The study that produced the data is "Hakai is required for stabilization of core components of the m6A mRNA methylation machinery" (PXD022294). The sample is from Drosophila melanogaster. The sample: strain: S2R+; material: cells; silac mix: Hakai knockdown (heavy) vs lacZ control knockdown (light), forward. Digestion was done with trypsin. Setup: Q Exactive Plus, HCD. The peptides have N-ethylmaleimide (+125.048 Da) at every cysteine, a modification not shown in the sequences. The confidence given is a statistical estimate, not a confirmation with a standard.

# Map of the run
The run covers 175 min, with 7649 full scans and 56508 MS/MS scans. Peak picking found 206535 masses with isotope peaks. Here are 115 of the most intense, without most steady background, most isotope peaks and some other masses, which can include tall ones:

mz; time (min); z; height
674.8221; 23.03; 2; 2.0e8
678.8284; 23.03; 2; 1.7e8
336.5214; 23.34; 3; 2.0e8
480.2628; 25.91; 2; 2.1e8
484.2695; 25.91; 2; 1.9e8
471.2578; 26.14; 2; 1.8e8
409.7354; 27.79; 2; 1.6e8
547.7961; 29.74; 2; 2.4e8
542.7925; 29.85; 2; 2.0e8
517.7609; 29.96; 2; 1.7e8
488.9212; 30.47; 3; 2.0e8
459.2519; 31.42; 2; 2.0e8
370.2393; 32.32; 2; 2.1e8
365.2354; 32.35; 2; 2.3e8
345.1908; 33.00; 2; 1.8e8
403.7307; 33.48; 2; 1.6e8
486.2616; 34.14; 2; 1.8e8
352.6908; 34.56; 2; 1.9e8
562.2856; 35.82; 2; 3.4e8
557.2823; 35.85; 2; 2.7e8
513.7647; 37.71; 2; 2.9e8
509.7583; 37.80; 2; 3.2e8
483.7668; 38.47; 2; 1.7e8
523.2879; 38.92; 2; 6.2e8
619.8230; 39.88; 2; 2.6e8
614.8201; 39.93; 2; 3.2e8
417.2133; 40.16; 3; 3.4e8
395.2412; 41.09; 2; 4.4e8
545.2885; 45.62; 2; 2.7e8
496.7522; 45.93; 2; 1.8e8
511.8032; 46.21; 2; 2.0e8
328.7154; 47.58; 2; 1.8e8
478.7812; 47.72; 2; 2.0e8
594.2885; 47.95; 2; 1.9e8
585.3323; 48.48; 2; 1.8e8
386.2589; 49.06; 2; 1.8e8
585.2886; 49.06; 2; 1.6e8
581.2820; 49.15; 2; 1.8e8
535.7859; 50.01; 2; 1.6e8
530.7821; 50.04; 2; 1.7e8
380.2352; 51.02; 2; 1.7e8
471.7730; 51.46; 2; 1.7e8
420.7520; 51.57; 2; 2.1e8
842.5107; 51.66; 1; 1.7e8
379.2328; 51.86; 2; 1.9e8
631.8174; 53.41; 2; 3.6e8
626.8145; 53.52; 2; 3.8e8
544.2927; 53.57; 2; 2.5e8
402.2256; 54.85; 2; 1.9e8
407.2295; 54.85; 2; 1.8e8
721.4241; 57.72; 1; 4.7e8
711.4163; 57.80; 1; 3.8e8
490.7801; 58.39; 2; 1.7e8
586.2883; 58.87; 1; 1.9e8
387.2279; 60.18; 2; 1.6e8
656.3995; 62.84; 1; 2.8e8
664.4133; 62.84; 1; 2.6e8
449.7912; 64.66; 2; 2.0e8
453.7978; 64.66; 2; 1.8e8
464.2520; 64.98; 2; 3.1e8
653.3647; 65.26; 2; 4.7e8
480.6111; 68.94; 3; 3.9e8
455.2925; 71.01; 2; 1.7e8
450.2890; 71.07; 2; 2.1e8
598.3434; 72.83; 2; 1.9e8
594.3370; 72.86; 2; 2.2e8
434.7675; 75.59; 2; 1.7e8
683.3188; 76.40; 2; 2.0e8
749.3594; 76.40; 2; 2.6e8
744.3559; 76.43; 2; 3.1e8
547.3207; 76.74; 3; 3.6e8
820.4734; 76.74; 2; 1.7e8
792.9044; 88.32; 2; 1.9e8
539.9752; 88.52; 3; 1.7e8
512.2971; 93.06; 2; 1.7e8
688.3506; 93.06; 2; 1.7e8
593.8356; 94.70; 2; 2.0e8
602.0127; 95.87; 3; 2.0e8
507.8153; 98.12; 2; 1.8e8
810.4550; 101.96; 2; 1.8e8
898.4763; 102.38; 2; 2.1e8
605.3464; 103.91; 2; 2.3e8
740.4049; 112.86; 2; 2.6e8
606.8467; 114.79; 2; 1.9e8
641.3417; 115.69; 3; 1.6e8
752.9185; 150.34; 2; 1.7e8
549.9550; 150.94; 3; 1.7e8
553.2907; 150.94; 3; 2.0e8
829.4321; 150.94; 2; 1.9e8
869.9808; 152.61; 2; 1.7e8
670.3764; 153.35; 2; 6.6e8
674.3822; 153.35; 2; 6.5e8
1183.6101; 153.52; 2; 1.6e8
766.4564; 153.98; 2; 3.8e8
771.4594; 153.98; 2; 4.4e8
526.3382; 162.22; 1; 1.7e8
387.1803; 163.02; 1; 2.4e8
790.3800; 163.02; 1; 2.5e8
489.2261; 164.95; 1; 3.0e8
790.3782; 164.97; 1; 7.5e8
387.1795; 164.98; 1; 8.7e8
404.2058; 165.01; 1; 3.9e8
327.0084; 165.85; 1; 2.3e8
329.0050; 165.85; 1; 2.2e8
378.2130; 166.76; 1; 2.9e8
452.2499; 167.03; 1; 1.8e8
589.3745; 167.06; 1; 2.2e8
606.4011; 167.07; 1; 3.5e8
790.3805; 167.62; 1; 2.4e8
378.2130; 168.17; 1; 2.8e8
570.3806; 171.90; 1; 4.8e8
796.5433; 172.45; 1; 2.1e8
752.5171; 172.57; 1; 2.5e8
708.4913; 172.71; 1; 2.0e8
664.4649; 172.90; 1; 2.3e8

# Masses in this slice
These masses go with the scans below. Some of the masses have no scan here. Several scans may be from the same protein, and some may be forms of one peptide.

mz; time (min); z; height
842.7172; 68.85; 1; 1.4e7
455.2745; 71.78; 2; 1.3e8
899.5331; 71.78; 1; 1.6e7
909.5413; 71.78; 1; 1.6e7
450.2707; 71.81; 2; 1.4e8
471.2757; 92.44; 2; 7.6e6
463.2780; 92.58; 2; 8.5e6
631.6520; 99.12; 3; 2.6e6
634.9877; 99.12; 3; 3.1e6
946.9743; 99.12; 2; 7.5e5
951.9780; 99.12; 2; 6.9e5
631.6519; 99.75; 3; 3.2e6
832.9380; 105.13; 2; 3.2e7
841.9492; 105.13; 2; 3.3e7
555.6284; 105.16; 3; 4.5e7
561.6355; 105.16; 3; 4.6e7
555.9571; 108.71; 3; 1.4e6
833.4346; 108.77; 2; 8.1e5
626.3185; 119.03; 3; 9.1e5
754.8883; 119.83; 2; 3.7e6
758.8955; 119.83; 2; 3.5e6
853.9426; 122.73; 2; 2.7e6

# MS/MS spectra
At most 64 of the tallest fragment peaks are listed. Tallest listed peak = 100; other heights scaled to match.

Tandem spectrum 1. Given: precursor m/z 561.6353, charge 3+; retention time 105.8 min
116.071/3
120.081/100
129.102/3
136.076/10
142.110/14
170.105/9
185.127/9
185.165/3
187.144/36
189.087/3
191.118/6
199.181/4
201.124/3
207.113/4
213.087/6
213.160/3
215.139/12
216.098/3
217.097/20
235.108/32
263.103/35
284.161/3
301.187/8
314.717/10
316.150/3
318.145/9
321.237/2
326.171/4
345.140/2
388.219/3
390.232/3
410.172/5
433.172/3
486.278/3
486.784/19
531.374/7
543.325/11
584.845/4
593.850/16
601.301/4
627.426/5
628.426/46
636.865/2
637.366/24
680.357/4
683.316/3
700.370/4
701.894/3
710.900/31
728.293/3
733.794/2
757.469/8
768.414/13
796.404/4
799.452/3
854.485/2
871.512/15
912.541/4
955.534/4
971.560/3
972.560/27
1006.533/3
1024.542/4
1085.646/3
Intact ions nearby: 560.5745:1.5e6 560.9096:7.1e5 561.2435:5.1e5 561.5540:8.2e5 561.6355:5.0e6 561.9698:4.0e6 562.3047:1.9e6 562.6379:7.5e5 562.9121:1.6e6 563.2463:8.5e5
Fragment ions: 120.081 imm F, 185.127 y1, 187.144 internal TI-CO, 189.087 internal ST, 215.139 internal TI, 216.098 internal TN, 235.108 a2, 263.103 b2, 314.717 y5(2+), 321.237 y2, 345.140 internal TNE, 410.172 b3, 486.784 y8(2+), 531.374 y4, 543.325 y9(2+), 584.845 y10-H2O(2+), 593.850 y10(2+), 628.426 y5, 637.366 y11(2+), 701.894 y12-H2O(2+), 710.900 y12(2+), 757.469 y6, 768.414 y13(2+), 854.485 y7-NH3, 871.512 y7, 955.534 y8-NH3, 972.560 y8, 1085.646 y9
Best hit: FDFSTITNEPPLK[Label:13C(6)15N(2)]R[Label:13C(6)15N(4)] [99%]

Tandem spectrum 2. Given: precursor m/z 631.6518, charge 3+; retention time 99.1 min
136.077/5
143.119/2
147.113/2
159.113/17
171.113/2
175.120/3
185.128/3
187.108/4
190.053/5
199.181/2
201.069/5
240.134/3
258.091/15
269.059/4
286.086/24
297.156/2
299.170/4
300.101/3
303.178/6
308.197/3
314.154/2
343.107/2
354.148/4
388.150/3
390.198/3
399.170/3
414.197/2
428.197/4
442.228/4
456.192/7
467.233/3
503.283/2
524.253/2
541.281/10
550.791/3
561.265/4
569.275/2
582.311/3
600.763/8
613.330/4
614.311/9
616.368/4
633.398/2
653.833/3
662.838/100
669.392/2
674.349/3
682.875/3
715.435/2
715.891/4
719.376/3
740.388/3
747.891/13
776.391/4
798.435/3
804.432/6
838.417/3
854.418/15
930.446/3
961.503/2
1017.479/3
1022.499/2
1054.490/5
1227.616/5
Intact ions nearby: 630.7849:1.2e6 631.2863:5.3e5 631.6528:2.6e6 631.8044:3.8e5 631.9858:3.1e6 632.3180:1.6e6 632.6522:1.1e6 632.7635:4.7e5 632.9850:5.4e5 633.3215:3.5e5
Fragment ions: 143.119 internal IG-CO, 171.113 internal IG, 175.120 y1, 258.091 a2, 286.086 b2, 303.178 y2, 308.197 internal LPP, 399.170 b3, 428.197 a4, 456.192 b4, 541.281 a5, 569.275 b5, 582.311 y10-CH4SO(2+), 614.311 y10(2+), 653.833 y11-H2O(2+), 662.838 y11(2+), 715.891 y13-CH4SO(2+), 719.376 y12(2+), 747.891 y13(2+), 804.432 y14(2+), 930.446 y7, 1017.479 y8, 1227.616 y10
Best hit: GCIGLPPISHM[Oxidation]TLEQR [99%]

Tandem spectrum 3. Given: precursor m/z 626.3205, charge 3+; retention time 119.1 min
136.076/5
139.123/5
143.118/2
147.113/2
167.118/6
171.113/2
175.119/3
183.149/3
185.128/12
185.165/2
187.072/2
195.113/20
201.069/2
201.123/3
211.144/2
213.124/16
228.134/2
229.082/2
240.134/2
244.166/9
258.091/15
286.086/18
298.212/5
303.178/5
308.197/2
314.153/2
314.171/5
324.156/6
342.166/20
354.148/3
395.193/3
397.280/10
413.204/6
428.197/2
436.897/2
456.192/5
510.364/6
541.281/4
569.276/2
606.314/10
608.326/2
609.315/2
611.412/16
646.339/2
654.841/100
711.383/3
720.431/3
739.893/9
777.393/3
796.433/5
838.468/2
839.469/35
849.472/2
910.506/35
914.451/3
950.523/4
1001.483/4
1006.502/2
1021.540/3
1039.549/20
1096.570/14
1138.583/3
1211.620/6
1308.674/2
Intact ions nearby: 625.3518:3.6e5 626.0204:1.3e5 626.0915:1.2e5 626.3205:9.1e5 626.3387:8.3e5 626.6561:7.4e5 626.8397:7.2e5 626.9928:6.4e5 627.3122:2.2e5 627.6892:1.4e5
Relative to scan 2, the neutral mass is about 15.99 Da lighter. Recurring here: scan 2's b2, b4, b5, y1 and y2. Moved by the same mass, divided by the ion's charge: that scan's y7 to 914.451, y8 to 1001.483, y10 to 1211.620, y10(2+) to 606.314, y11(2+) to 654.841.
Fragment ions: 143.118 internal IG-CO, 167.118 internal PP-CO, 171.113 internal IG, 175.119 y1, 183.149 internal LP-CO, 195.113 internal PP, 201.123 internal IS, 211.144 internal LP, 258.091 a2, 286.086 b2, 303.178 y2, 308.197 internal LPP, 428.197 a4, 456.192 b4, 541.281 a5, 569.276 b5, 606.314 y10(2+), 654.841 y11(2+), 711.383 y12(2+), 739.893 y13(2+), 777.393 y6, 796.433 y14(2+), 914.451 y7, 1001.483 y8, 1211.620 y10, 1308.674 y11
Best hit: GCIGLPPISHMTLEQR [99%]

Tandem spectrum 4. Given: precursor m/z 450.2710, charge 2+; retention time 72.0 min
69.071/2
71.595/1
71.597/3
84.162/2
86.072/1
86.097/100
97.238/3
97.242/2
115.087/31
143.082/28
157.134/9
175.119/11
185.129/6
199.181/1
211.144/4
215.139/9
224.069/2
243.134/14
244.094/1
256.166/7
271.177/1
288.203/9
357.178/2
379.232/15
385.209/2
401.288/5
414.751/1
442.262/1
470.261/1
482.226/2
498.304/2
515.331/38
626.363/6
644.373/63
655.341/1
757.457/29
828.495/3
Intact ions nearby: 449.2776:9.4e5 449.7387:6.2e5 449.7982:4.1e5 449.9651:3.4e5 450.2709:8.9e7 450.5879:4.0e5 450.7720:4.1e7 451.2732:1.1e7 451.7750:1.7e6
Fragment ions: 86.097 imm L/I, 115.087 a2, 143.082 b2, 157.134 internal AI-CO, 175.119 y1, 185.129 internal AI, 215.139 internal IE-CO, 243.134 internal IE, 244.094 internal EN, 256.166 b3, 271.177 y2-NH3, 288.203 y2, 357.178 internal IEN, 379.232 y6(2+), 385.209 b4, 401.288 y3, 414.751 y7(2+), 470.261 internal IENI, 482.226 b5-NH3, 498.304 y4-NH3, 515.331 y4, 626.363 y5-H2O, 644.373 y5, 757.457 y6, 828.495 y7
Best hit: AAIENILR [99%]

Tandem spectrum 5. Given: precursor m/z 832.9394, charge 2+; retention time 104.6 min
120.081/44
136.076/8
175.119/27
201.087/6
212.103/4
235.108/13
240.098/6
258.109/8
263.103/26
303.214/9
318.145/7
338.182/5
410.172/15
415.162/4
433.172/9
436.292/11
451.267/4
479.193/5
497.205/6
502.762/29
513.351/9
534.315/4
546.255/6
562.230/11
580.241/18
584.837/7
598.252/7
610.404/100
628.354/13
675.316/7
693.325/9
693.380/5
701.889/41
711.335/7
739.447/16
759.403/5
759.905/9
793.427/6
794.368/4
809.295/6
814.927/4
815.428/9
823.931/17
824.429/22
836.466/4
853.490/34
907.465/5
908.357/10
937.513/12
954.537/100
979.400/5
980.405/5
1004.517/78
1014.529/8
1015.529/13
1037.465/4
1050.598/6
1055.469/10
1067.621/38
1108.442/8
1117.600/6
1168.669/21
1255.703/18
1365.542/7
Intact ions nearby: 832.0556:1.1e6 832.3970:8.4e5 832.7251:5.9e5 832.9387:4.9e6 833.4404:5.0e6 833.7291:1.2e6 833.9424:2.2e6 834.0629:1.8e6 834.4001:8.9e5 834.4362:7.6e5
Compared with scan 1, this peptide measures about 18.02 Da lighter. Recurring here: scan 1's b2 and b3. Moved by the same mass: that scan's y2 to 303.214, y4 to 513.351, y5 to 610.404, y6 to 739.447, y7 to 853.490.
Fragment ions: 120.081 imm F, 175.119 y1, 235.108 a2, 263.103 b2, 303.214 y2, 410.172 b3, 436.292 internal PPLK, 479.193 b4-H2O, 497.205 b4, 513.351 y4, 534.315 y9(2+), 580.241 b5-H2O, 584.837 y10(2+), 598.252 b5, 610.404 y5, 628.354 y11(2+), 693.325 b6-H2O, 693.380 y12-NH3(2+), 701.889 y12(2+), 711.335 b6, 739.447 y6, 759.403 y13(2+), 759.905 y13(2+) 13C, 794.368 b7-H2O, 823.931 prec-H2O(2+), 824.429 prec-NH3(2+), 836.466 y7-NH3, 853.490 y7, 937.513 y8-NH3, 954.537 y8, 1037.465 b9-H2O, 1050.598 y9-NH3, 1055.469 b9, 1067.621 y9, 1168.669 y10, 1255.703 y11
Best hit: FDFSTITNEPPLKR [99%]

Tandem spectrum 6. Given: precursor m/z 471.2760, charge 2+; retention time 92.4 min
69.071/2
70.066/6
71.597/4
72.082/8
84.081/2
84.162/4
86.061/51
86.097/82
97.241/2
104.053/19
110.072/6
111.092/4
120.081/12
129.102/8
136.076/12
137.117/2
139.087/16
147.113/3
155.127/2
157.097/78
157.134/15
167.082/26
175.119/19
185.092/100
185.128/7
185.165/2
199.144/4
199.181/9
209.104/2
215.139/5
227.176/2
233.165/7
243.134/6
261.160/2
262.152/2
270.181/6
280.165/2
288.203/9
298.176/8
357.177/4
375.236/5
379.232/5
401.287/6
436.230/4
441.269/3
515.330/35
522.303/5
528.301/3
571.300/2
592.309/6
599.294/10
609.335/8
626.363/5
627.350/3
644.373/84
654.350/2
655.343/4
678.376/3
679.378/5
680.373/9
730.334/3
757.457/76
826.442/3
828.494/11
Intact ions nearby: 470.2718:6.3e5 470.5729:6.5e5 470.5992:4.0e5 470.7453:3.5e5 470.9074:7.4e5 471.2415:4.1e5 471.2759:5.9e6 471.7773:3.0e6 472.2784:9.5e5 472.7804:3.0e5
Relative to scan 4, this peptide measures about 42.01 Da heavier. The peaks in common include that scan's y1, y2, y3, y4, y5, y6, y6(2+) and y7. Moved by the same mass: that scan's b2 to 185.092, b3 to 298.176.
Fragment ions: 86.061 a1, 86.097 imm L/I, 157.097 a2, 157.134 internal AI-CO, 167.082 b2-H2O, 175.119 y1, 185.092 b2, 185.128 internal AI, 199.181 internal IL-CO, 215.139 internal IE-CO, 227.176 internal IL, 243.134 internal IE, 270.181 a3, 280.165 b3-H2O, 288.203 y2, 298.176 b3, 357.177 internal IEN, 379.232 y6(2+), 401.287 y3, 515.330 y4, 626.363 y5-H2O, 627.350 y5-NH3, 644.373 y5, 654.350 b6, 757.457 y6, 828.494 y7
Best hit: [Acetyl]-AAIENILR [75%]

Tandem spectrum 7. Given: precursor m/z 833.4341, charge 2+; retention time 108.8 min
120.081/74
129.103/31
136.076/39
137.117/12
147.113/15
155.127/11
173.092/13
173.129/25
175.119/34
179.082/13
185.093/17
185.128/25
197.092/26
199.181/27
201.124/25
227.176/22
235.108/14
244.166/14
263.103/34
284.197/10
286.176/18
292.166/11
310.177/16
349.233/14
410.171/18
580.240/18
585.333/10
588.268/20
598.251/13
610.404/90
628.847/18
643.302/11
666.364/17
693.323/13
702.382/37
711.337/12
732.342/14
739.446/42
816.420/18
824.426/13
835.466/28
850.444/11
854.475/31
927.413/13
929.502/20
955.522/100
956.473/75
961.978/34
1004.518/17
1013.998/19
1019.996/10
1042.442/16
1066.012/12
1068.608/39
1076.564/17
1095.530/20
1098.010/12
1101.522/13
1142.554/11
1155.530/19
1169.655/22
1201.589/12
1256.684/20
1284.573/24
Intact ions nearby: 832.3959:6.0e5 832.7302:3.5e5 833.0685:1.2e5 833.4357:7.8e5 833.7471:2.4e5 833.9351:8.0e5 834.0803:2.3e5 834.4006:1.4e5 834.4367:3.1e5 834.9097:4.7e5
Against scan 5, this peptide measures about 0.99 Da heavier. The peaks in common include that scan's b2, b3, b5, b6, y1, y5 and y6. Moved by the same mass, divided by the ion's charge: scan 5's y7 to 854.475, y8 to 955.522, y9 to 1068.608, y10 to 1169.655, y10(2+) to 585.333.
Fragment ions: 120.081 imm F, 175.119 y1, 235.108 a2, 263.103 b2, 410.171 b3, 580.240 b5-H2O, 585.333 y10(2+), 598.251 b5, 610.404 y5, 628.847 y11(2+), 693.323 b6-H2O, 702.382 y12(2+), 711.337 b6, 739.446 y6, 824.426 prec-H2O(2+), 854.475 y7, 927.413 b8, 955.522 y8, 1068.608 y9, 1169.655 y10, 1256.684 y11
Best hit: FDFSTITN[Deamidated]EPPLKR [99%]

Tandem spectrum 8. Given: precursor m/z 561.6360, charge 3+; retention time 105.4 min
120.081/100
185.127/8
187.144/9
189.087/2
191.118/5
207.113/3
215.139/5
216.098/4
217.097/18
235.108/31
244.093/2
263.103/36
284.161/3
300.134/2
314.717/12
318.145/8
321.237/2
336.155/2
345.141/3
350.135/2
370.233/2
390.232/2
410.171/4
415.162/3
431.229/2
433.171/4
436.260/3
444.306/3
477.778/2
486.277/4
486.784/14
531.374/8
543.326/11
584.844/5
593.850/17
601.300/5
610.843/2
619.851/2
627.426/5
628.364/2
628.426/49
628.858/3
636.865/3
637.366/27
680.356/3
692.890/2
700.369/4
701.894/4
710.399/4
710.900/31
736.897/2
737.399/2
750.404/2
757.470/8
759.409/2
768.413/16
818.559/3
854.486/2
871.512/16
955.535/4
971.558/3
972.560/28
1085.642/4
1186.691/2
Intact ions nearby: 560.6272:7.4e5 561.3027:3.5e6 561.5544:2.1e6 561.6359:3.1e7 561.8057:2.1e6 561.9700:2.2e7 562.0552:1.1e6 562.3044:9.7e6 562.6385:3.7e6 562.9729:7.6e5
Same precursor as scan 1 and at about the same time. Shared peaks include scan 1's y8, y8(2+), y9, y9(2+), y10(2+), y11(2+), y12(2+) and y13(2+).
Fragment ions: 120.081 imm F, 185.127 y1, 187.144 internal TI-CO, 189.087 internal ST, 215.139 internal TI, 216.098 internal TN, 235.108 a2, 244.093 internal NE, 263.103 b2, 314.717 y5(2+), 318.145 internal FST-H2O, 321.237 y2, 336.155 internal FST, 345.141 internal TNE, 350.135 internal DFS, 370.233 y6-H2O(2+), 410.171 b3, 436.260 y7(2+), 444.306 internal PPLK[Label:13C(6)15N(2)], 477.778 y8-H2O(2+), 486.784 y8(2+), 531.374 y4, 543.326 y9(2+), 584.844 y10-H2O(2+), 593.850 y10(2+), 628.364 y11-H2O(2+), 628.426 y5, 628.858 y11-NH3(2+), 637.366 y11(2+), 701.894 y12-H2O(2+), 710.900 y12(2+), 757.470 y6, 759.409 y13-H2O(2+), 768.413 y13(2+), 854.486 y7-NH3, 871.512 y7, 955.535 y8-NH3, 972.560 y8, 1085.642 y9, 1186.691 y10
Best hit: FDFSTITNEPPLK[Label:13C(6)15N(2)]R[Label:13C(6)15N(4)] [99%]

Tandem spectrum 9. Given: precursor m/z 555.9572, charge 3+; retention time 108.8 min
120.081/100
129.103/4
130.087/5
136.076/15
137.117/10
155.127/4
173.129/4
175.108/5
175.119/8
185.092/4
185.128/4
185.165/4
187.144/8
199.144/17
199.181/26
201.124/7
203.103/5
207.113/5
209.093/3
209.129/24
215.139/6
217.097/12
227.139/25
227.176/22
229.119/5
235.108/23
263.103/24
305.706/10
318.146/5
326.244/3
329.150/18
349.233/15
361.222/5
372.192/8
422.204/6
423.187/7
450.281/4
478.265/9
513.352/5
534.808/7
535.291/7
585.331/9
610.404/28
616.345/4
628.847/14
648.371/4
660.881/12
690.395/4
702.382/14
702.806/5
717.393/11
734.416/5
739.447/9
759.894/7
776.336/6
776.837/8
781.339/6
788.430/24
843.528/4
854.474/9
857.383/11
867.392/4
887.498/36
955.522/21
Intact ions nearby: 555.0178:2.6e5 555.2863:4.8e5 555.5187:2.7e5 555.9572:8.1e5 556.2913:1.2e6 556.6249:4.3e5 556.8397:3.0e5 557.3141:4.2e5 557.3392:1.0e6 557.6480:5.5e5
Same neutral mass as scan 7, in a different charge state and at about the same time. Shared peaks include scan 7's y1, y5, y6, y7, y8, y10(2+), y11(2+) and y12(2+).
Fragment ions: 120.081 imm F, 175.119 y1, 187.144 internal TI-CO, 215.139 internal TI, 235.108 a2, 263.103 b2, 305.706 y5(2+), 361.222 y6-H2O(2+), 478.265 y8(2+), 513.352 y4, 534.808 y9(2+), 585.331 y10(2+), 610.404 y5, 628.847 y11(2+), 702.382 y12(2+), 739.447 y6, 759.894 y13(2+), 854.474 y7, 955.522 y8
Best hit: FDFSTITN[Deamidated]EPPLKR [99%]

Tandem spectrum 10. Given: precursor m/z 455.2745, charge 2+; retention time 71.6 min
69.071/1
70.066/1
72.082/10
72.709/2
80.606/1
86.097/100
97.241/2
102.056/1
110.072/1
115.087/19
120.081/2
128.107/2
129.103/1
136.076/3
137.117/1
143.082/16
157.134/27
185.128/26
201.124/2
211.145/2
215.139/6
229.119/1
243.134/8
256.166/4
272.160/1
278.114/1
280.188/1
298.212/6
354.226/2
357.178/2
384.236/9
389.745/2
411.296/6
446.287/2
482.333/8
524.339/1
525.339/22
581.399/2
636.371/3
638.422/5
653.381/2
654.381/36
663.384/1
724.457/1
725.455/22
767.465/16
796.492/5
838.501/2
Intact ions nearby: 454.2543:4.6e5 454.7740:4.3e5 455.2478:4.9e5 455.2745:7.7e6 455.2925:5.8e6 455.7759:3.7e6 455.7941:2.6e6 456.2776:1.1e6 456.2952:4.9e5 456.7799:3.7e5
Relative to scan 4, the neutral mass is about 10.01 Da heavier. Shared peaks include scan 4's b2 and b3. Shifted by that mass: scan 4's y1 to 185.128, y2 to 298.212, y3 to 411.296, y4 to 525.339, y5 to 654.381.
Fragment ions: 86.097 imm L/I, 102.056 imm E, 115.087 a2, 143.082 b2, 185.128 y1, 215.139 internal IE-CO, 243.134 internal IE, 256.166 b3, 298.212 y2, 357.178 internal IEN, 384.236 y6(2+), 411.296 y3, 525.339 y4, 636.371 y5-H2O, 654.381 y5, 767.465 y6, 838.501 y7
Best hit: AAIENILR[Label:13C(6)15N(4)] [99%]

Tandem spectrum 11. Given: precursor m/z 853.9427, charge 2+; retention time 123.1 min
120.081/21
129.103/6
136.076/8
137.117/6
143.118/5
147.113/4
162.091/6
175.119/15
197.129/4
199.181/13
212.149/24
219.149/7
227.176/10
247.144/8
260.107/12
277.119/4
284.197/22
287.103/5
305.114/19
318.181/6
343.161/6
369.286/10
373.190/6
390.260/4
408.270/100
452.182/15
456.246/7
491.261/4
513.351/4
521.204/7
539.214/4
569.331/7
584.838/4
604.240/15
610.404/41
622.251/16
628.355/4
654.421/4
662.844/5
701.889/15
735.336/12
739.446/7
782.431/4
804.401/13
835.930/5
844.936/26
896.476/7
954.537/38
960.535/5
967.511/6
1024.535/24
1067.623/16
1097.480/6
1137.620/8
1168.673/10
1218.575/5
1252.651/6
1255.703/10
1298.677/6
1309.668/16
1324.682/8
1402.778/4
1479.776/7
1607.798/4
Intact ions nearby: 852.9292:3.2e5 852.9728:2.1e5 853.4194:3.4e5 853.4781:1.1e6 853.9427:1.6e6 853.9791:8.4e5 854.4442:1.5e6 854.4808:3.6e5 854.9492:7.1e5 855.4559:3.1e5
Against scan 5, this peptide measures about 42.01 Da heavier. Recurring here: that scan's y6, y8, y9, y10, y10(2+), y11, y11(2+) and y12(2+). Shifted by that mass: that scan's b2 to 305.114, b3 to 452.182, b4 to 539.214, b9 to 1097.480.
Fragment ions: 120.081 imm F, 162.091 a1, 175.119 y1, 277.119 a2, 287.103 b2-H2O, 305.114 b2, 452.182 b3, 513.351 y4, 521.204 b4-H2O, 539.214 b4, 584.838 y10(2+), 610.404 y5, 622.251 b5-H2O, 628.355 y11(2+), 701.889 y12(2+), 735.336 b6-H2O, 739.446 y6, 844.936 prec-H2O(2+), 954.537 y8, 1067.623 y9, 1097.480 b9, 1168.673 y10, 1255.703 y11, 1402.778 y12
Best hit: [Acetyl]-FDFSTITNEPPLKR [75%]

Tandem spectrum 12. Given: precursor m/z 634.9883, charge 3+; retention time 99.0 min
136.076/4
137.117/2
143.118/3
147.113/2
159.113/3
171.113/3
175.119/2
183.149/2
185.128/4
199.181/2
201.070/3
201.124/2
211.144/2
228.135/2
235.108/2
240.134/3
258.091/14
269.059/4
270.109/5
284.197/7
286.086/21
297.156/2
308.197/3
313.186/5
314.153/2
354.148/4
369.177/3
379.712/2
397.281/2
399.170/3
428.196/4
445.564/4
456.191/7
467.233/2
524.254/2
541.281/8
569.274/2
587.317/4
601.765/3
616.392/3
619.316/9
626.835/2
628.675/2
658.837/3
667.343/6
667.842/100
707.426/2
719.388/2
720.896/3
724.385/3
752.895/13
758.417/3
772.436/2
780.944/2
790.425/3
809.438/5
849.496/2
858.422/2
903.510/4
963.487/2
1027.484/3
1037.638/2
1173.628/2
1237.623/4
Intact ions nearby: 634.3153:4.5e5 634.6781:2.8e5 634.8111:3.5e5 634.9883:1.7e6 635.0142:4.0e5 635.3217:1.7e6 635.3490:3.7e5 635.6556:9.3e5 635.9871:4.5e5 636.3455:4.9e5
Compared with scan 2, this peptide measures about 10.01 Da heavier. The peaks in common include that scan's b2, b3, b4 and b5. Moved by the same mass, divided by the ion's charge: scan 2's y1 to 185.128, y2 to 313.186, y8 to 1027.484, y10 to 1237.623, y10(2+) to 619.316.
Fragment ions: 143.118 internal IG-CO, 171.113 internal IG, 183.149 internal LP-CO, 185.128 y1, 201.124 internal IS, 211.144 internal LP, 258.091 a2, 284.197 internal IGL, 286.086 b2, 308.197 internal LPP, 313.186 y2, 399.170 b3, 428.196 a4, 456.191 b4, 541.281 a5, 569.274 b5, 587.317 y10-CH4SO(2+), 619.316 y10(2+), 658.837 y11-H2O(2+), 667.842 y11(2+), 720.896 y13-CH4SO(2+), 724.385 y12(2+), 752.895 y13(2+), 809.438 y14(2+), 963.487 y8-CH4SO, 1027.484 y8, 1173.628 y10-CH4SO, 1237.623 y10
Best hit: GCIGLPPISHM[Oxidation]TLEQR[Label:13C(6)15N(4)] [99%]

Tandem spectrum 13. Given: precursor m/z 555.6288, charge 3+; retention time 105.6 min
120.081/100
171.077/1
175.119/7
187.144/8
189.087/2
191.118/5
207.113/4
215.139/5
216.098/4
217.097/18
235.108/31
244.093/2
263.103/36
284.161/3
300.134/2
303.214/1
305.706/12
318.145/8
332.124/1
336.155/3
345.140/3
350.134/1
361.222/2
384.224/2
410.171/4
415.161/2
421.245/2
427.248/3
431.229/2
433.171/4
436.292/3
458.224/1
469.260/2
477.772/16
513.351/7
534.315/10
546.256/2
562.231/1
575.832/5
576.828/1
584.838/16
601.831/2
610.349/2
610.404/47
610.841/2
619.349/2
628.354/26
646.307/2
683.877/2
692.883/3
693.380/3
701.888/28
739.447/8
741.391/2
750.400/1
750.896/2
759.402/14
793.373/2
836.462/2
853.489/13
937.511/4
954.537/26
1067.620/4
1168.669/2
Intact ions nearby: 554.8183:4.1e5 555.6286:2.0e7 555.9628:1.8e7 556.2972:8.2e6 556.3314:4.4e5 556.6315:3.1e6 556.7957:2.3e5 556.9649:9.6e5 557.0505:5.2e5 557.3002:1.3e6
The same neutral mass as scan 5, at another charge. Recurring here: that scan's y8, y9, y9(2+), y10, y10(2+), y11(2+), y12(2+) and y13(2+).
Fragment ions: 120.081 imm F, 171.077 internal ST-H2O, 175.119 y1, 187.144 internal TI-CO, 189.087 internal ST, 215.139 internal TI, 216.098 internal TN, 235.108 a2, 244.093 internal NE, 263.103 b2, 303.214 y2, 305.706 y5(2+), 318.145 internal FST-H2O, 332.124 internal DFS-H2O, 336.155 internal FST, 345.140 internal TNE, 350.134 internal DFS, 361.222 y6-H2O(2+), 410.171 b3, 427.248 y7(2+), 436.292 internal PPLK, 458.224 internal ITNE, 469.260 y8-NH3(2+), 477.772 y8(2+), 513.351 y4, 534.315 y9(2+), 575.832 y10-H2O(2+), 584.838 y10(2+), 610.404 y5, 619.349 y11-H2O(2+), 628.354 y11(2+), 692.883 y12-H2O(2+), 693.380 y12-NH3(2+), 701.888 y12(2+), 739.447 y6, 750.400 y13-H2O(2+), 750.896 y13-NH3(2+), 759.402 y13(2+), 836.462 y7-NH3, 853.489 y7, 937.511 y8-NH3, 954.537 y8, 1067.620 y9, 1168.669 y10
Best hit: FDFSTITNEPPLKR [99%]

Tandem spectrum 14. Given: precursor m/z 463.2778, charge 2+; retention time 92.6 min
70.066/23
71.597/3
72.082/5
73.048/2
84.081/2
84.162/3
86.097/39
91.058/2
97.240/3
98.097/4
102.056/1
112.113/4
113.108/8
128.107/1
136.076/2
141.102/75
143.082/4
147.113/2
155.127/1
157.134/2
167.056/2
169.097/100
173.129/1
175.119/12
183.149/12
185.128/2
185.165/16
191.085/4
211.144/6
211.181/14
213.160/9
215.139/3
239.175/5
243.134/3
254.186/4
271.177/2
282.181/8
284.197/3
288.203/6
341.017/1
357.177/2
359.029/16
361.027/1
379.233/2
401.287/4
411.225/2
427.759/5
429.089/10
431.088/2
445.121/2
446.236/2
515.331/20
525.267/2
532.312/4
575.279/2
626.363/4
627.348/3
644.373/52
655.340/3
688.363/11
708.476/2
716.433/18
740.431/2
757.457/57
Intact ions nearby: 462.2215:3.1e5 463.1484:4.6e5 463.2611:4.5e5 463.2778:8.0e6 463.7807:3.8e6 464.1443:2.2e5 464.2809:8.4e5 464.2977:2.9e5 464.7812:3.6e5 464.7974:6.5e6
Against scan 4, this peptide measures about 26.01 Da heavier. Shared peaks include that scan's y1, y2, y3, y4, y5, y6 and y6(2+). Shifted by that mass: that scan's b2 to 169.097, b3 to 282.181, b4 to 411.225.
Fragment ions: 70.066 a1, 86.097 imm L/I, 102.056 imm E, 141.102 a2, 157.134 internal AI-CO, 169.097 b2, 175.119 y1, 185.128 internal AI, 215.139 internal IE-CO, 243.134 internal IE, 254.186 a3, 271.177 y2-NH3, 282.181 b3, 288.203 y2, 357.177 internal IEN, 379.233 y6(2+), 401.287 y3, 411.225 b4, 515.331 y4, 525.267 b5, 626.363 y5-H2O, 627.348 y5-NH3, 644.373 y5, 740.431 y6-NH3, 757.457 y6
Best hit: [Delta:H(2)C(2)]-AAIENILR [75%]

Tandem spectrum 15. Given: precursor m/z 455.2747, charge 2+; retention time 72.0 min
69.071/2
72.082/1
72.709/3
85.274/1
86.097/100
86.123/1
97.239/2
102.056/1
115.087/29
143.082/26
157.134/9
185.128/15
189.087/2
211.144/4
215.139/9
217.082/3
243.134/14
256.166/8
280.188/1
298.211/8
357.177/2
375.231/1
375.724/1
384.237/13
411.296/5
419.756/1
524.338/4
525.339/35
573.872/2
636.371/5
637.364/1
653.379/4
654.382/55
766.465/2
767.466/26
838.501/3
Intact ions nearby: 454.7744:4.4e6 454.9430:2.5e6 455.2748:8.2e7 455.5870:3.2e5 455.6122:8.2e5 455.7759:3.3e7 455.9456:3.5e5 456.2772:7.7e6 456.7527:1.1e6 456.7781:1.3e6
The same precursor as scan 10 and at about the same time. The peaks in common include scan 10's y1, y2, y3, y4, y5, y6, y6(2+) and y7.
Fragment ions: 86.097 imm L/I, 102.056 imm E, 115.087 a2, 143.082 b2, 185.128 y1, 215.139 internal IE-CO, 243.134 internal IE, 256.166 b3, 298.211 y2, 357.177 internal IEN, 375.231 y6-H2O(2+), 375.724 y6-NH3(2+), 384.237 y6(2+), 411.296 y3, 419.756 y7(2+), 525.339 y4, 636.371 y5-H2O, 654.382 y5, 767.466 y6, 838.501 y7
Best hit: AAIENILR[Label:13C(6)15N(4)] [99%]

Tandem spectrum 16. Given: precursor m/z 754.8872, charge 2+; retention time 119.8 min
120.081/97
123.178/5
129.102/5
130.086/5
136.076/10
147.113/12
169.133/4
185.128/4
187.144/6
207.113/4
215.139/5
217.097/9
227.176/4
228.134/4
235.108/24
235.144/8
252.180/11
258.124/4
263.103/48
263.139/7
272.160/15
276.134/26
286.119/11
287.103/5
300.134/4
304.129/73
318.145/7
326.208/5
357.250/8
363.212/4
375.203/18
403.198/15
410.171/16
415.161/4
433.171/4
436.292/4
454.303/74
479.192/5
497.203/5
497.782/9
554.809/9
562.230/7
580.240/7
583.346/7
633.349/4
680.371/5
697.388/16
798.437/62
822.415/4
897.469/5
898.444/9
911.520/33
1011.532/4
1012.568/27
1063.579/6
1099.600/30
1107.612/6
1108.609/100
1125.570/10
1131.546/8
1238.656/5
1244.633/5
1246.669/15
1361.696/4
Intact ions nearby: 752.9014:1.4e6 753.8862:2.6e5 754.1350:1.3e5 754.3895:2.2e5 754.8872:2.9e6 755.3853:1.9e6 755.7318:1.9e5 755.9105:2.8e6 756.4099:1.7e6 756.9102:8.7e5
Compared with scan 5, the neutral mass is about 156.10 Da lighter. Shared peaks include that scan's b2, b3 and b4. Shifted by that mass: scan 5's y2 to 147.113 (y1 here), y4 to 357.250 (y3 here), y5 to 454.303 (y4 here), y6 to 583.346 (y5 here), y7 to 697.388 (y6 here).
Fragment ions: 120.081 imm F, 129.102 y1-H2O, 130.086 y1-NH3, 147.113 y1, 187.144 internal TI-CO, 215.139 internal TI, 235.108 a2, 263.103 b2, 357.250 y3, 410.171 b3, 436.292 y4-H2O, 454.303 y4, 479.192 b4-H2O, 497.203 b4, 497.782 y9-H2O(2+), 580.240 b5-H2O, 583.346 y5, 697.388 y6, 798.437 y7, 911.520 y8, 1012.568 y9, 1099.600 y10, 1246.669 y11, 1361.696 y12
Best hit: FDFSTITNEPPLK [99%]

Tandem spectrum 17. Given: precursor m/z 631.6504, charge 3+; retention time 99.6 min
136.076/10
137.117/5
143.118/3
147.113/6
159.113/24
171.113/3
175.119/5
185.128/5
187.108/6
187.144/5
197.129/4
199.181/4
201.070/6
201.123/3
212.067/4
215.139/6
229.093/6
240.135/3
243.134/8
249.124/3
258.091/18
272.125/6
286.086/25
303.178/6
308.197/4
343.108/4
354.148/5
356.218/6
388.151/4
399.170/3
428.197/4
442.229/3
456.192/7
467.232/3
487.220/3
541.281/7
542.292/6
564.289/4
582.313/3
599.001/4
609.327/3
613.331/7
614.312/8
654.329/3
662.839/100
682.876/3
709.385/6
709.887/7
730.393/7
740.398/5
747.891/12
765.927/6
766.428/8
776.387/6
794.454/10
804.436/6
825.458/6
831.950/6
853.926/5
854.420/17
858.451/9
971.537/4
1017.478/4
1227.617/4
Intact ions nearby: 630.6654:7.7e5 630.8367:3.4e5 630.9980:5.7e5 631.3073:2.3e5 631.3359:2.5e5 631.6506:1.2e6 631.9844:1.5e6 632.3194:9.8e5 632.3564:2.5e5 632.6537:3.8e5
Same precursor as scan 2 and at about the same time. Shared peaks include that scan's y1, y2, y8, y10, y10(2+), y11(2+), y13(2+) and y14(2+).
Fragment ions: 143.118 internal IG-CO, 171.113 internal IG, 175.119 y1, 187.144 internal TL-CO, 197.129 internal TL-H2O, 201.123 internal IS, 215.139 internal TL, 243.134 internal LE, 258.091 a2, 286.086 b2, 303.178 y2, 308.197 internal LPP, 399.170 b3, 428.197 a4, 456.192 b4, 582.313 y10-CH4SO(2+), 614.312 y10(2+), 654.329 y11-NH3(2+), 662.839 y11(2+), 747.891 y13(2+), 804.436 y14(2+), 858.451 b8-H2O, 1017.478 y8, 1227.617 y10
Best hit: GCIGLPPISHM[Oxidation]TLEQR [99%]

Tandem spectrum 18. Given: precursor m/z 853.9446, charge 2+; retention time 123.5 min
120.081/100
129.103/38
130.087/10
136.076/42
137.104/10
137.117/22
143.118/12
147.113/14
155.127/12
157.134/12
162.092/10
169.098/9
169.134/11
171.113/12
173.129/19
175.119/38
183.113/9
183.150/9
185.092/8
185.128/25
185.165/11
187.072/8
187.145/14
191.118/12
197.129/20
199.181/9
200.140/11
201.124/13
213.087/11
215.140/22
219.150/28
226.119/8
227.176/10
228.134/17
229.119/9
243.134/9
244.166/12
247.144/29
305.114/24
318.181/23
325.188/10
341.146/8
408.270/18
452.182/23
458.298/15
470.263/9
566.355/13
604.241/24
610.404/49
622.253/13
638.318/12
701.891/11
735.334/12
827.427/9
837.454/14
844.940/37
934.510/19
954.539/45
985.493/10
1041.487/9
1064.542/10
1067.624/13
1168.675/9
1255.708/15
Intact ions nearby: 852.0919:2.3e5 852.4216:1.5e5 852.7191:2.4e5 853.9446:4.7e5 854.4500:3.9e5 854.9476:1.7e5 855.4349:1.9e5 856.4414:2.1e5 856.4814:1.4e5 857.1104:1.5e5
Compared with scan 13, this peptide measures about 42.01 Da heavier. The peaks in common include that scan's y1, y5, y8, y9, y10 and y12(2+). Shifted by that mass: scan 13's b2 to 305.114, b3 to 452.182.
Fragment ions: 120.081 imm F, 162.092 a1, 175.119 y1, 305.114 b2, 341.146 internal NEP, 452.182 b3, 610.404 y5, 622.253 b5-H2O, 701.891 y12(2+), 735.334 b6-H2O, 844.940 prec-H2O(2+), 954.539 y8, 1067.624 y9, 1168.675 y10, 1255.708 y11
Best hit: [Acetyl]-FDFSTITNEPPLKR [80%]

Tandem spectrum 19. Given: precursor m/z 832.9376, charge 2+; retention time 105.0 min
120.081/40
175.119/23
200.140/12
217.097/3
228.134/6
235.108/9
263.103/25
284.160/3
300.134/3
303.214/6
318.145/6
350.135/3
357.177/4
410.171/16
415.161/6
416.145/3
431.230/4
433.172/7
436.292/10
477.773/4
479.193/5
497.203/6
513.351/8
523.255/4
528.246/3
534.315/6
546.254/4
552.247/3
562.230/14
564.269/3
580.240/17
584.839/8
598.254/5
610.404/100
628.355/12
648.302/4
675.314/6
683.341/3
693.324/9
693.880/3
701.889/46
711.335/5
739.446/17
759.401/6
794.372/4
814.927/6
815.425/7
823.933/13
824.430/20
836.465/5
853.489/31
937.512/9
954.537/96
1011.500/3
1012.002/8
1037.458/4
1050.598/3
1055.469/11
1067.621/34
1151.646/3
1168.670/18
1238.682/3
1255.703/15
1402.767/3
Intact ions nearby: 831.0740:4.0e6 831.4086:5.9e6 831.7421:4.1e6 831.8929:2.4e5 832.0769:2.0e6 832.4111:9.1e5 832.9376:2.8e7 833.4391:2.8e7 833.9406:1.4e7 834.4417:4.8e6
Same precursor as scan 5 and at about the same time. Shared peaks include that scan's y9, y9(2+), y10, y10(2+), y11, y11(2+), y12(2+) and y13(2+).
Fragment ions: 120.081 imm F, 175.119 y1, 235.108 a2, 263.103 b2, 303.214 y2, 350.135 internal DFS, 410.171 b3, 436.292 internal PPLK, 477.773 y8(2+), 479.193 b4-H2O, 497.203 b4, 513.351 y4, 534.315 y9(2+), 580.240 b5-H2O, 584.839 y10(2+), 598.254 b5, 610.404 y5, 628.355 y11(2+), 683.341 a6, 693.324 b6-H2O, 701.889 y12(2+), 711.335 b6, 739.446 y6, 759.401 y13(2+), 794.372 b7-H2O, 823.933 prec-H2O(2+), 824.430 prec-NH3(2+), 836.465 y7-NH3, 853.489 y7, 937.512 y8-NH3, 954.537 y8, 1037.458 b9-H2O, 1050.598 y9-NH3, 1055.469 b9, 1067.621 y9, 1151.646 y10-NH3, 1168.670 y10, 1238.682 y11-NH3, 1255.703 y11, 1402.767 y12
Best hit: FDFSTITNEPPLKR [99%]

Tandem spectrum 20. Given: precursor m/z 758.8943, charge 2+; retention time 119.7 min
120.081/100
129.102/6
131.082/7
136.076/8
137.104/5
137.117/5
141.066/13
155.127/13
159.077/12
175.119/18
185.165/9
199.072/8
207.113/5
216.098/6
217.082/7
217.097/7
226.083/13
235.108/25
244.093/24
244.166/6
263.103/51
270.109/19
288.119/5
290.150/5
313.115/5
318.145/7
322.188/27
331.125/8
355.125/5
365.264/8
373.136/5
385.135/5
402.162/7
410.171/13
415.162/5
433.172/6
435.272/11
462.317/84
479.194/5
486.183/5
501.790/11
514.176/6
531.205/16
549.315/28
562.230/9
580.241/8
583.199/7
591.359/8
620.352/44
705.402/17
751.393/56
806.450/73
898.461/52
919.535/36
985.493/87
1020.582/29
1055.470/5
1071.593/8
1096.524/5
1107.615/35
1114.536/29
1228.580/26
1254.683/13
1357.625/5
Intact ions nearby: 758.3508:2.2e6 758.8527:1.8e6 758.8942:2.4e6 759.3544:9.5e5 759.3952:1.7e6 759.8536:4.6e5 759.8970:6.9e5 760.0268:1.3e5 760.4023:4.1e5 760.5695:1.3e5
Compared with scan 16, the neutral mass is about 8.01 Da heavier. The peaks in common include scan 16's b2 and b3. Moved by the same mass: scan 16's y1 to 155.127, y3 to 365.264, y4 to 462.317, y5 to 591.359, y6 to 705.402.
Fragment ions: 120.081 imm F, 137.117 y1-H2O, 155.127 y1, 216.098 internal TN, 226.083 internal NE-H2O, 235.108 a2, 244.093 internal NE, 263.103 b2, 365.264 y3, 410.171 b3, 462.317 y4, 479.194 b4-H2O, 501.790 y9-H2O(2+), 580.241 b5-H2O, 591.359 y5, 705.402 y6, 806.450 y7, 919.535 y8, 1020.582 y9, 1055.470 b9, 1107.615 y10, 1254.683 y11
Best hit: FDFSTITNEPPLK[Label:13C(6)15N(2)] [99%]

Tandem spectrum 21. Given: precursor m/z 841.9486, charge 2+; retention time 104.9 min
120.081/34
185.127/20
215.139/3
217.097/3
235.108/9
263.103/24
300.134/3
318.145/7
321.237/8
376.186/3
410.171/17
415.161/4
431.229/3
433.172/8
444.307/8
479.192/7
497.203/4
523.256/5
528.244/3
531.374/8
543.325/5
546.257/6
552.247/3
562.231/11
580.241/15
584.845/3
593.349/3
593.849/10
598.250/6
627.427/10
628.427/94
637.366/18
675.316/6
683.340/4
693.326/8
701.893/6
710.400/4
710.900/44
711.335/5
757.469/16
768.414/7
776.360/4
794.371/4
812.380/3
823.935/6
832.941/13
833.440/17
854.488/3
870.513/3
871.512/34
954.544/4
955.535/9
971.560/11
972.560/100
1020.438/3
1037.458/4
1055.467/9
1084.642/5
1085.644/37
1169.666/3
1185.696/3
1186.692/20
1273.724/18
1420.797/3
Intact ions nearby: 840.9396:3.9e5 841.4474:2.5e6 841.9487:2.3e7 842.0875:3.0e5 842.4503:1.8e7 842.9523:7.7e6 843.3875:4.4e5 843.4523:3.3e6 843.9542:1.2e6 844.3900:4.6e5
Same neutral mass as scan 1, at another charge. The peaks in common include scan 1's y7, y8, y9, y9(2+), y10(2+), y11(2+), y12(2+) and y13(2+).
Fragment ions: 120.081 imm F, 185.127 y1, 215.139 internal TI, 235.108 a2, 263.103 b2, 321.237 y2, 410.171 b3, 444.307 internal PPLK[Label:13C(6)15N(2)], 479.192 b4-H2O, 497.203 b4, 531.374 y4, 543.325 y9(2+), 580.241 b5-H2O, 584.845 y10-H2O(2+), 593.849 y10(2+), 598.250 b5, 628.427 y5, 637.366 y11(2+), 683.340 a6, 693.326 b6-H2O, 701.893 y12-H2O(2+), 710.900 y12(2+), 711.335 b6, 757.469 y6, 768.414 y13(2+), 794.371 b7-H2O, 812.380 b7, 832.941 prec-H2O(2+), 833.440 prec-NH3(2+), 854.488 y7-NH3, 871.512 y7, 954.544 y8-H2O, 955.535 y8-NH3, 972.560 y8, 1037.458 b9-H2O, 1055.467 b9, 1085.644 y9, 1169.666 y10-NH3, 1186.692 y10, 1273.724 y11, 1420.797 y12
Best hit: FDFSTITNEPPLK[Label:13C(6)15N(2)]R[Label:13C(6)15N(4)] [99%]

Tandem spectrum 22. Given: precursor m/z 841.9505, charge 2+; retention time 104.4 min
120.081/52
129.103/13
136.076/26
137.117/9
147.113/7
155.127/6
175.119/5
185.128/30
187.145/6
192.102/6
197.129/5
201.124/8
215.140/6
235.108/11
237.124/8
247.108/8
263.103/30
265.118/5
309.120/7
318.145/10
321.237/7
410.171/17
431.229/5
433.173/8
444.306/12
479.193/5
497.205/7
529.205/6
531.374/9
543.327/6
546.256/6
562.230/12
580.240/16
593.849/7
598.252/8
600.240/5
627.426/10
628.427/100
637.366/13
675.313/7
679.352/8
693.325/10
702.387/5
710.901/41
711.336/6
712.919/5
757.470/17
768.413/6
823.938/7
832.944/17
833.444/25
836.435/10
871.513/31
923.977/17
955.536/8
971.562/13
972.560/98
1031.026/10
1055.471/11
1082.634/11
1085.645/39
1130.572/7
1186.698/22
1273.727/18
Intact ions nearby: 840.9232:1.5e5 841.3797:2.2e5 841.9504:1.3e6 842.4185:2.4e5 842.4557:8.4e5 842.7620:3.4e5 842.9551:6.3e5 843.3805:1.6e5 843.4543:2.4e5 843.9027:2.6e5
Same neutral mass as scan 8, in a different charge state. Shared peaks include scan 8's y8, y9, y9(2+), y10, y10(2+), y11(2+), y12(2+) and y13(2+).
Fragment ions: 120.081 imm F, 185.128 y1, 187.145 internal TI-CO, 197.129 internal TI-H2O, 215.140 internal TI, 235.108 a2, 263.103 b2, 321.237 y2, 410.171 b3, 444.306 internal PPLK[Label:13C(6)15N(2)], 479.193 b4-H2O, 497.205 b4, 531.374 y4, 543.327 y9(2+), 580.240 b5-H2O, 593.849 y10(2+), 598.252 b5, 628.427 y5, 637.366 y11(2+), 693.325 b6-H2O, 702.387 y12-NH3(2+), 710.901 y12(2+), 711.336 b6, 757.470 y6, 768.413 y13(2+), 832.944 prec-H2O(2+), 833.444 prec-H2O(2+) 13C, 871.513 y7, 955.536 y8-NH3, 972.560 y8, 1055.471 b9, 1085.645 y9, 1186.698 y10, 1273.727 y11
Best hit: FDFSTITNEPPLK[Label:13C(6)15N(2)]R[Label:13C(6)15N(4)] [99%]

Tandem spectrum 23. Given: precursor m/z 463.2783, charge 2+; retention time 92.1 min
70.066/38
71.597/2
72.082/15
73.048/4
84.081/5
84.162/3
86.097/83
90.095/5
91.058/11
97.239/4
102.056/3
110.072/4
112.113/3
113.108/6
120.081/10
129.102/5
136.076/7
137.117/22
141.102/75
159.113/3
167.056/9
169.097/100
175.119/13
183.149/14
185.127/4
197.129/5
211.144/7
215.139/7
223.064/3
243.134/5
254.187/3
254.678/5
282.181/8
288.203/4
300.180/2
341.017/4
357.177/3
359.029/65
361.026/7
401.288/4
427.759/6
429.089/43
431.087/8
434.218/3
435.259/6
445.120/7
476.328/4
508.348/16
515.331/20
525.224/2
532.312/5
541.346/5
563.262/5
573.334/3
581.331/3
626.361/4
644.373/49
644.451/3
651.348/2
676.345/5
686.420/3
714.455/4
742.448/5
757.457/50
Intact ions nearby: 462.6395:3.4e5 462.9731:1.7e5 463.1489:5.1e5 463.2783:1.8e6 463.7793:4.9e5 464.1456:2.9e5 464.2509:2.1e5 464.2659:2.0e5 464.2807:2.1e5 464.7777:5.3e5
Compared with scan 4, the neutral mass is about 26.01 Da heavier. Shared peaks include scan 4's y1, y2, y3, y4, y5 and y6. Moved by the same mass: scan 4's b2 to 169.097, b3 to 282.181.
Fragment ions: 70.066 a1, 86.097 imm L/I, 102.056 imm E, 141.102 a2, 169.097 b2, 175.119 y1, 185.127 internal AI, 215.139 internal IE-CO, 243.134 internal IE, 254.187 a3, 282.181 b3, 288.203 y2, 357.177 internal IEN, 401.288 y3, 515.331 y4, 626.361 y5-H2O, 644.373 y5, 757.457 y6
Best hit: [Delta:H(2)C(2)]-AAIENILR [70%]

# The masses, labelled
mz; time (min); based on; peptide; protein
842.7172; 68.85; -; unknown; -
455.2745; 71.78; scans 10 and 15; AAIENILR[Label:13C(6)15N(4)]; Inos
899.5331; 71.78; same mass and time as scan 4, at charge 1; AAIENILR; Inos
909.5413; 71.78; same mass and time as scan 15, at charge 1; AAIENILR[Label:13C(6)15N(4)]; Inos
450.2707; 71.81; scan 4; AAIENILR; Inos
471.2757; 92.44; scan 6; [Acetyl]-AAIENILR (uncertain); Inos, if the peptide is right
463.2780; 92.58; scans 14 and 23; [Delta:H(2)C(2)]-AAIENILR (uncertain); Inos, if the peptide is right
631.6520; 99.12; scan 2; GCIGLPPISHM[Oxidation]TLEQR; Inos
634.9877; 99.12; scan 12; GCIGLPPISHM[Oxidation]TLEQR[Label:13C(6)15N(4)]; Inos
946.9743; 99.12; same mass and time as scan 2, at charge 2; GCIGLPPISHM[Oxidation]TLEQR; Inos
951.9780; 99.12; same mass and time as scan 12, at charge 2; GCIGLPPISHM[Oxidation]TLEQR[Label:13C(6)15N(4)]; Inos
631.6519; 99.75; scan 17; GCIGLPPISHM[Oxidation]TLEQR; Inos
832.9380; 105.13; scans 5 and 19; FDFSTITNEPPLKR; Inos
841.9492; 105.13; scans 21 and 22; FDFSTITNEPPLK[Label:13C(6)15N(2)]R[Label:13C(6)15N(4)]; Inos
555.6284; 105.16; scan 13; FDFSTITNEPPLKR; Inos
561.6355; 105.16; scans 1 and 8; FDFSTITNEPPLK[Label:13C(6)15N(2)]R[Label:13C(6)15N(4)]; Inos
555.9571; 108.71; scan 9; FDFSTITN[Deamidated]EPPLKR; Inos
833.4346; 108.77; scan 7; FDFSTITN[Deamidated]EPPLKR; Inos
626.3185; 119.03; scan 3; GCIGLPPISHMTLEQR; Inos
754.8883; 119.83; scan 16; FDFSTITNEPPLK; Inos
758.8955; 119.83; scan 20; FDFSTITNEPPLK[Label:13C(6)15N(2)]; Inos
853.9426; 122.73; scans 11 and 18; [Acetyl]-FDFSTITNEPPLKR (uncertain); Inos, if the peptide is right

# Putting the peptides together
- Scans 1, 2, 3, 4, 5, 7, 8, 9, 10, 12, 13, 15, 16, 17, 19, 20, 21 and 22: 4 peptides of Inositol-3-phosphate synthase (Inos, O97477). These scans cover residues 490-527 of its 565 residues. Scans 6, 11, 14, 18 and 23 may belong here too.